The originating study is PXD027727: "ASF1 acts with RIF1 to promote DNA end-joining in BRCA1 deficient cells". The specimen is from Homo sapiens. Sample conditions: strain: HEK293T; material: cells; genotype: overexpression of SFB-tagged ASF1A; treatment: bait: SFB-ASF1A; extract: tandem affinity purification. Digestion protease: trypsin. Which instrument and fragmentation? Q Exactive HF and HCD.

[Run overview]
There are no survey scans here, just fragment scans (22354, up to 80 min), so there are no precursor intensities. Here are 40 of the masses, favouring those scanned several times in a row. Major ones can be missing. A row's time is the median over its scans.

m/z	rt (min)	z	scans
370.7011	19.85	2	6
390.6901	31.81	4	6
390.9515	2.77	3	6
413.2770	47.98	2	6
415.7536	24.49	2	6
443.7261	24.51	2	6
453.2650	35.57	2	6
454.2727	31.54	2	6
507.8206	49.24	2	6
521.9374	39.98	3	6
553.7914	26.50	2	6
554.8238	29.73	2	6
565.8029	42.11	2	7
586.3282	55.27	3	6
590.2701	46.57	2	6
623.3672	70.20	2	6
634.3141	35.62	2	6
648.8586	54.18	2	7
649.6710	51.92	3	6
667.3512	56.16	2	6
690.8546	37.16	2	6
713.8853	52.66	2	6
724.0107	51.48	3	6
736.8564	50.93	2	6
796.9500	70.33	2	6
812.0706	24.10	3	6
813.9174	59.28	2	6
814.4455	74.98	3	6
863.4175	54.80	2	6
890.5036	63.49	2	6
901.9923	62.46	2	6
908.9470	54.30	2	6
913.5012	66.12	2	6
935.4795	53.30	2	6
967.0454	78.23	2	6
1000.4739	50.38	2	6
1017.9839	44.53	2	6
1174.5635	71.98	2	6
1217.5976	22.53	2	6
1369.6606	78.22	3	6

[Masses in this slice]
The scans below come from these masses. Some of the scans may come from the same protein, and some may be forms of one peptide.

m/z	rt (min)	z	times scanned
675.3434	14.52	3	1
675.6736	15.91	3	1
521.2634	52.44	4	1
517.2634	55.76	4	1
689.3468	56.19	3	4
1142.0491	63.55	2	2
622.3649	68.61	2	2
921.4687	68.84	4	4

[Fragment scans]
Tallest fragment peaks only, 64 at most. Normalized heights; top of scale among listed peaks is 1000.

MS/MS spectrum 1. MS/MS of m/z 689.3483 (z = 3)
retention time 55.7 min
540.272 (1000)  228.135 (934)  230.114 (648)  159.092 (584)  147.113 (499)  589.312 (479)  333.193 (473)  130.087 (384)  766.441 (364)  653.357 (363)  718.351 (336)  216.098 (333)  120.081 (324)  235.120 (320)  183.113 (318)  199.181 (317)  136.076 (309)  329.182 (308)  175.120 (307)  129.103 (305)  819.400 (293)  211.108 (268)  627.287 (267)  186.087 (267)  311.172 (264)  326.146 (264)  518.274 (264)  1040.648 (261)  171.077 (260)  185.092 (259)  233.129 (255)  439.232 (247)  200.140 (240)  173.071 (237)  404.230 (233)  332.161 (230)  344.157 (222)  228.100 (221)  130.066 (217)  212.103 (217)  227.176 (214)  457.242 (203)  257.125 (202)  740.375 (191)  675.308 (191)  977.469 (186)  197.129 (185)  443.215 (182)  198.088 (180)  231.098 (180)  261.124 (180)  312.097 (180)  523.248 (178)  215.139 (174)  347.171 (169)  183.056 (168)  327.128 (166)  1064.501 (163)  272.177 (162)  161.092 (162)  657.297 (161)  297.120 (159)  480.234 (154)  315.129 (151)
Peak identities: 175.120 y1, 443.215 y3, 540.272 y4, 653.357 y5, 766.441 y6, 627.287 b5, 740.375 b6, 523.248 y4-17, 327.128 internal-NDP, 120.081 Imm-F, 136.076 Imm-Y
Possible identities:
1) FDVHQLANDPYLLPHMR | good
From: Serine/threonine-protein kinase tousled-like 1 (TLK1, Q9UKI8)

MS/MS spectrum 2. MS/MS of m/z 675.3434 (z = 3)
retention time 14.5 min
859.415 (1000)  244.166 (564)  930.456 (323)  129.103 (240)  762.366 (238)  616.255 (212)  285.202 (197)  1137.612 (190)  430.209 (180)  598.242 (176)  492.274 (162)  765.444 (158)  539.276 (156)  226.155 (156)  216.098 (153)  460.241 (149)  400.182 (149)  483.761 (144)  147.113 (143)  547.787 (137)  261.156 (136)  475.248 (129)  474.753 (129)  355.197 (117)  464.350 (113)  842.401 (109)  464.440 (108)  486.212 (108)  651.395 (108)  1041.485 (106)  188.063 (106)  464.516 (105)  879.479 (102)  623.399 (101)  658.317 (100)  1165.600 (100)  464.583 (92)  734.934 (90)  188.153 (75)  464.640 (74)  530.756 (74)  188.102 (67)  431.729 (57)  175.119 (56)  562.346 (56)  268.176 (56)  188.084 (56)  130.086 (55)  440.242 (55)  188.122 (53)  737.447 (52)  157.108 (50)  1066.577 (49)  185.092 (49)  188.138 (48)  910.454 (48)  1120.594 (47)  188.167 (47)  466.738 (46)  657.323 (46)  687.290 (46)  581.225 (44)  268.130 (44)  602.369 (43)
Peak identities: 147.113 y1, 244.166 y2, 460.241 y4, 762.366 y7, 859.415 y8, 430.209 y8^2, 930.456 y9, 285.202 b2, 651.395 b6, 765.444 b7, 879.479 b8, 440.242 b8^2, 483.761 b9^2, 547.787 b10^2, 1165.600 b11, 129.103 y1-18, 130.086 y1-17, 226.155 y2-18, 355.197 y3-18, 657.323 y6-18, 842.401 y8-17, 1041.485 y10-17, 268.176 b2-17, 562.346 b5-18, 431.729 b8-17^2, 474.753 b9-18^2, 475.248 b9-17^2, 539.276 b10-17^2, 623.399 a6, 737.447 a7, 1137.612 a11, 185.092 internal-PS, 188.102 internal-SQ-28, 216.098 internal-SQ, 400.182 internal-PSTN, 616.255 internal-PSTNSE
Possible identities:
1) RKPPTANNSQAPSTNSEPK | firm
From: Serine/threonine-protein kinase tousled-like 1 (TLK1, Q9UKI8)

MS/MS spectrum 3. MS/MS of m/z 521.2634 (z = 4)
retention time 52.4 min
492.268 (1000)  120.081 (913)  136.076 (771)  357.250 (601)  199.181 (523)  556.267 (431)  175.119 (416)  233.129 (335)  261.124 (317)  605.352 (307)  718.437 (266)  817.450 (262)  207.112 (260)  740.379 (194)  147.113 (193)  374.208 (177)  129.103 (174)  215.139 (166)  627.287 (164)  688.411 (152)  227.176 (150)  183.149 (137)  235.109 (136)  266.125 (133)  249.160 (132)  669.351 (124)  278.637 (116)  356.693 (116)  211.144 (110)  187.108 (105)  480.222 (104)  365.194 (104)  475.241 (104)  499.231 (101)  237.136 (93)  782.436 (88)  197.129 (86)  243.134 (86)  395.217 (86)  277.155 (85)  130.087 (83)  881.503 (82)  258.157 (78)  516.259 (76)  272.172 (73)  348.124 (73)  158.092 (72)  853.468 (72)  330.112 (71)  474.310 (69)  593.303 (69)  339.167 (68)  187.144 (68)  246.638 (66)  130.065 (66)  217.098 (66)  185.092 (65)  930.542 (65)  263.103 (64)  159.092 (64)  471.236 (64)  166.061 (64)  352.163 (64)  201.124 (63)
Relative to scan 1, this peptide measures about 16.00 Da heavier. Recurring here: scan 1's b5, b6 and y1. Shifted by that mass: that scan's y4 to 556.267, y5 to 669.351, y6 to 782.436.
Peak identities: 175.119 y1, 556.267 y4, 278.637 y4^2, 669.351 y5, 782.436 y6, 263.103 b2, 499.231 b4, 627.287 b5, 740.379 b6, 158.092 y1-17, 258.157 y2-64, 395.217 y3-64, 492.268 y4-64, 246.638 y4-64^2, 605.352 y5-64, 718.437 y6-64, 881.503 y7-64, 235.109 a2, 471.236 a4, 352.163 internal-DVH, 365.194 internal-VHQ, 374.208 internal-PYL, 480.222 internal-DVHQ, 120.081 Imm-F, 136.076 Imm-Y
Possible identities:
1) FDVHQLANDPYLLPHM[Oxidation]R | firm
From: Serine/threonine-protein kinase tousled-like 1 (TLK1, Q9UKI8)

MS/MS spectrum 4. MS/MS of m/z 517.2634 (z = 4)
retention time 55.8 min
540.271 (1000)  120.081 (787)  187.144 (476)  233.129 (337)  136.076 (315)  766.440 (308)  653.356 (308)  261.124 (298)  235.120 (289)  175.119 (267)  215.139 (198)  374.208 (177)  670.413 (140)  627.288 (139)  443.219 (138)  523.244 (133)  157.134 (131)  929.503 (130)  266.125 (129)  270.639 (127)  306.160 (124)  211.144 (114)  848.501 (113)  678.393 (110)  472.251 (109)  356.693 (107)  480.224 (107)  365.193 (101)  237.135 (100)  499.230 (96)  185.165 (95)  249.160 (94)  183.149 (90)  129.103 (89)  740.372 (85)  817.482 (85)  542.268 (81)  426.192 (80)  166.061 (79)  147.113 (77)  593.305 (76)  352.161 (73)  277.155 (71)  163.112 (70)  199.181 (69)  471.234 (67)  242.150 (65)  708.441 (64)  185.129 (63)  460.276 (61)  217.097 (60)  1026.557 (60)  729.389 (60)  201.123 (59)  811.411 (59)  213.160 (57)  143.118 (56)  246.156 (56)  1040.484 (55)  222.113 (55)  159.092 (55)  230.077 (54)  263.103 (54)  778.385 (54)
The same neutral mass as scan 1, in a different charge state and at about the same time. Shared peaks include scan 1's b5, b6, y1, y3, y4, y5 and y6.
Peak identities: 175.119 y1, 306.160 y2, 443.219 y3, 222.113 y3^2, 540.271 y4, 270.639 y4^2, 653.356 y5, 766.440 y6, 929.503 y7, 1026.557 y8, 263.103 b2, 499.230 b4, 627.288 b5, 740.372 b6, 811.411 b7, 1040.484 b9, 426.192 y3-17, 523.244 y4-17, 471.234 a4, 157.134 internal-LA-28, 183.149 internal-LP-28, 185.129 internal-LA, 211.144 internal-LP, 230.077 internal-ND, 233.129 internal-PY-28, 235.120 internal-PH, 237.135 internal-VH, 242.150 internal-QL, 249.160 internal-YL-28, 261.124 internal-PY, 266.125 internal-HQ, 277.155 internal-YL, 352.161 internal-DVH, 365.193 internal-VHQ, 374.208 internal-PYL, 480.224 internal-DVHQ, 120.081 Imm-F, 136.076 Imm-Y
Possible identities:
1) FDVHQLANDPYLLPHMR | firm
From: Serine/threonine-protein kinase tousled-like 1 (TLK1, Q9UKI8)

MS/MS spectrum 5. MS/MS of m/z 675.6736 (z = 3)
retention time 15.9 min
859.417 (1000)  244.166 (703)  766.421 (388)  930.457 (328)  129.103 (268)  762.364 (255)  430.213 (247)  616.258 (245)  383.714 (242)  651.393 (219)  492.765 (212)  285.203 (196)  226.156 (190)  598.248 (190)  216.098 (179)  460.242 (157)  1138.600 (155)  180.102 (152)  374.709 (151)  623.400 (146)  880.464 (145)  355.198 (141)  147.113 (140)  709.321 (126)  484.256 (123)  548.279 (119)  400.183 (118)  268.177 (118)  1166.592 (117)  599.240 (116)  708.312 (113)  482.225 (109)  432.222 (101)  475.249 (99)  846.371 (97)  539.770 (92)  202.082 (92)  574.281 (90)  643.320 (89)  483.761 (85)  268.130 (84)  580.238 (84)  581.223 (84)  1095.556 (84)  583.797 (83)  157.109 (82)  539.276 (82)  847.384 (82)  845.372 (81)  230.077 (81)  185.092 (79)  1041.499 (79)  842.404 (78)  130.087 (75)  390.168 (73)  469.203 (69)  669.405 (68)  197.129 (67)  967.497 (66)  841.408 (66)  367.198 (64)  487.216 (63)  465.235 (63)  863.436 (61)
Relative to scan 2, the neutral mass is about 0.99 Da heavier. Recurring here: that scan's b6, y1, y2, y4, y7, y8, y8^2 and y9. Shifted by that mass, divided by the ion's charge: that scan's b7 to 766.421, b8 to 880.464, b9^2 to 484.256, b10^2 to 548.279, b11 to 1166.592.
Peak identities: 147.113 y1, 244.166 y2, 460.242 y4, 574.281 y5, 762.364 y7, 859.417 y8, 430.213 y8^2, 930.457 y9, 285.203 b2, 651.393 b6, 766.421 b7, 383.714 b7^2, 880.464 b8, 967.497 b9, 484.256 b9^2, 1095.556 b10, 548.279 b10^2, 1166.592 b11, 583.797 b11^2, 129.103 y1-18, 130.087 y1-17, 226.156 y2-18, 355.198 y3-18, 841.408 y8-18, 268.177 b2-17, 374.709 b7-18^2, 863.436 b8-17, 432.222 b8-17^2, 475.249 b9-18^2, 539.276 b10-18^2, 539.770 b10-17^2, 623.400 a6, 1138.600 a11, 185.092 internal-PS, 202.082 internal-NS, 216.098 internal-SQ, 230.077 internal-N[Deamidated]N, 367.198 internal-PPTA, 400.183 internal-PSTN, 482.225 internal-PPTAN[Deamidated], 487.216 internal-PSTNS, 616.258 internal-PSTNSE
Possible identities:
1) RKPPTAN[Deamidated]NSQAPSTNSEPK | firm
From: Serine/threonine-protein kinase tousled-like 1 (TLK1, Q9UKI8)

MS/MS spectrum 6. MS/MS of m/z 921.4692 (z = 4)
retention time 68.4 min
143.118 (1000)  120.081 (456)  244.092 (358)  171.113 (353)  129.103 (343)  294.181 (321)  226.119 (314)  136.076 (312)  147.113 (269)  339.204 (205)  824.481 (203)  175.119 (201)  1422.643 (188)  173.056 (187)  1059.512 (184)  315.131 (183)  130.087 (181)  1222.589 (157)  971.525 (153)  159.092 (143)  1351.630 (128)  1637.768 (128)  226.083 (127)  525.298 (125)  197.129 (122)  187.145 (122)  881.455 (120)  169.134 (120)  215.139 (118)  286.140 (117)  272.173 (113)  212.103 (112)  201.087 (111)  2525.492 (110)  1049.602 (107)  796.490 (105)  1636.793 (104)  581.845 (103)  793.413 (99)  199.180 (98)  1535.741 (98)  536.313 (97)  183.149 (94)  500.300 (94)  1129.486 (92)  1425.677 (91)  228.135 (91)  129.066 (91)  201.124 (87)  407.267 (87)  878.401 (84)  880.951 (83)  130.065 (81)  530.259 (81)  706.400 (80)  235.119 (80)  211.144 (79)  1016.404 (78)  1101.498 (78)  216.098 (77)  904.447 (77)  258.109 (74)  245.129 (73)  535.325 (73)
Peak identities: 147.113 y1, 294.181 y2, 407.267 y3, 536.313 y4, 793.413 y6, 1059.512 y8, 530.259 y8^2, 1222.589 y9, 1351.630 y10, 1422.643 y11, 1535.741 y12, 1636.793 y13, 171.113 b2, 286.140 b3, 129.103 y1-18, 130.087 y1-17, 904.447 y7-18, 143.118 a2, 129.066 internal-GA, 173.056 internal-N[Deamidated]G, 183.149 internal-LP-28, 187.145 internal-LT-28, 197.129 internal-LT-18, 201.087 internal-AE, 211.144 internal-LP, 212.103 internal-PN, 215.139 internal-LT, 216.098 internal-EN-28, 226.083 internal-EN-18, 226.119 internal-PQ, 228.135 internal-NL, 244.092 internal-EN, 245.129 internal-PF, 258.109 internal-EQ, 315.131 internal-AEN, 339.204 internal-LPQ, 500.300 internal-PFVR, 120.081 Imm-F, 136.076 Imm-Y
Possible identities:
1) AVN[Deamidated]GAENDPFVRPNLPQLLTLAEYHEQEEIFK | good
From: Serine/threonine-protein kinase tousled-like 1 (TLK1, Q9UKI8)

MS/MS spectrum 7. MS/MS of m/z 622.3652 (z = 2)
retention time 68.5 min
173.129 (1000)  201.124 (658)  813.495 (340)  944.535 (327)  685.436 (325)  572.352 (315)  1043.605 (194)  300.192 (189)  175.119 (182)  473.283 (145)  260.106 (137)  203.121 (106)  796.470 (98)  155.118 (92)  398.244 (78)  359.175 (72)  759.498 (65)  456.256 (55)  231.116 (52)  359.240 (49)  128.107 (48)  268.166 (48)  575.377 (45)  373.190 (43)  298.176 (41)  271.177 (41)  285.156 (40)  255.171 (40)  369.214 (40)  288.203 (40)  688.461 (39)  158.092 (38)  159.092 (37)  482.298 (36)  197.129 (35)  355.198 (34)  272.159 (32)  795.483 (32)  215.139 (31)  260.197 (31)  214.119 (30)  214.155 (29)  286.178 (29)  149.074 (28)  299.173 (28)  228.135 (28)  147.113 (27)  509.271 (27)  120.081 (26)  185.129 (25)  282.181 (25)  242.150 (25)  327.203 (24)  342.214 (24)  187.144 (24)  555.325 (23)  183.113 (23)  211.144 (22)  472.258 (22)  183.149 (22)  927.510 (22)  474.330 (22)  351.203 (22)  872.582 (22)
Peak identities: 175.119 y1, 288.203 y2, 359.240 y3, 473.283 y4, 572.352 y5, 685.436 y6, 813.495 y7, 944.535 y8, 1043.605 y9, 201.124 b2, 300.192 b3, 158.092 y1-17, 271.177 y2-17, 342.214 y3-17, 456.256 y4-17, 555.325 y5-17, 796.470 y7-17, 927.510 y8-17, 183.113 b2-18, 282.181 b3-18, 173.129 a2, 185.129 internal-AL, 203.121 internal-VM-28, 214.119 internal-VN, 214.155 internal-QI-28, 231.116 internal-VM, 242.150 internal-QI, 260.106 internal-MQ, 285.156 internal-VNA, 299.173 internal-NAL, 327.203 internal-IVN, 359.175 internal-VMQ, 373.190 internal-MQI, 472.258 internal-IVMQ
Possible identities:
1) SIVMQIVNALR | firm
From: Serine/threonine-protein kinase tousled-like 1 (TLK1, Q9UKI8)
Another precursor seems to contribute: SIATLAITTLLK (2+), giving 147.113 y1, 260.197 y2, 272.159 b3, 474.330 y4, 575.377 y5, 688.461 y6, 759.498 y7, 872.582 y8

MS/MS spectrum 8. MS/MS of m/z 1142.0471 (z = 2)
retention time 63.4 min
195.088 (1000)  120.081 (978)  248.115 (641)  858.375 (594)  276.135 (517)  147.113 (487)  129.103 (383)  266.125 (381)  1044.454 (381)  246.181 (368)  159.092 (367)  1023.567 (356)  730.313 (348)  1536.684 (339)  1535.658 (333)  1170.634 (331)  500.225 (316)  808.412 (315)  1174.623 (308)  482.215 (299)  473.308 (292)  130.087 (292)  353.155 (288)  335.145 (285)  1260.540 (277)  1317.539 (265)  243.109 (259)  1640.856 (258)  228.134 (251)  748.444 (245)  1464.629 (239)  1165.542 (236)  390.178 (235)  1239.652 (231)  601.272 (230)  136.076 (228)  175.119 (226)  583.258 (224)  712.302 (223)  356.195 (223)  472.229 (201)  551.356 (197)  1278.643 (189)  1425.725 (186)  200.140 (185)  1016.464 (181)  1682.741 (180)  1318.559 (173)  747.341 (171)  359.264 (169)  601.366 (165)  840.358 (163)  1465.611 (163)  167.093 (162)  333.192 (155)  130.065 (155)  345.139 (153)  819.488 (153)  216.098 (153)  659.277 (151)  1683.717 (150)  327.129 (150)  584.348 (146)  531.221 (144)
Peak identities: 147.113 y1, 246.181 y2, 359.264 y3, 473.308 y4, 601.366 y5, 748.444 y6, 819.488 y7, 1023.567 y9, 1239.652 y11, 1425.725 y12, 195.088 b2, 266.125 b3, 353.155 b4, 500.225 b5, 601.272 b6, 730.313 b7, 858.375 b8, 1044.454 b9, 1260.540 b11, 1317.539 b12, 659.277 b12^2, 1464.629 b13, 1535.658 b14, 1682.741 b15, 129.103 y1-18, 130.087 y1-17, 584.348 y5-17, 248.115 b3-18, 335.145 b4-18, 482.215 b5-18, 583.258 b6-18, 712.302 b7-18, 840.358 b8-18, 167.093 a2, 472.229 a5, 1016.464 a9, 200.140 internal-NL-28, 216.098 internal-GAS, 228.134 internal-NL, 243.109 internal-QN, 276.135 internal-FQ, 356.195 internal-QNL, 390.178 internal-FQN, 531.221 internal-QWTD, 120.081 Imm-F, 159.092 Imm-W
Possible identities:
1) HGASFTEQWTDGFAFQNLVK | firm
From: Serine/threonine-protein kinase tousled-like 1 (TLK1, Q9UKI8)

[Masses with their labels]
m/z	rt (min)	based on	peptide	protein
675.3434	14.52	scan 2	RKPPTANNSQAPSTNSEPK	TLK1
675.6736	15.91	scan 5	RKPPTAN[Deamidated]NSQAPSTNSEPK	TLK1
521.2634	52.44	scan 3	FDVHQLANDPYLLPHM[Oxidation]R	TLK1
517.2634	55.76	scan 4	FDVHQLANDPYLLPHMR	TLK1
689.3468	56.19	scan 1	FDVHQLANDPYLLPHMR	TLK1
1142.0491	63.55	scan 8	HGASFTEQWTDGFAFQNLVK	TLK1
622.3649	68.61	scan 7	SIVMQIVNALR	TLK1
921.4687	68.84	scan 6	AVN[Deamidated]GAENDPFVRPNLPQLLTLAEYHEQEEIFK	TLK1

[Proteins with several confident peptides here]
- Scans 1, 2, 3, 4, 5, 6, 7 and 8: 5 peptides of Serine/threonine-protein kinase tousled-like 1 (TLK1, Q9UKI8). These scans cover residues 308-327, 349-367, 373-404, 563-573 and 723-739 of its 766 residues.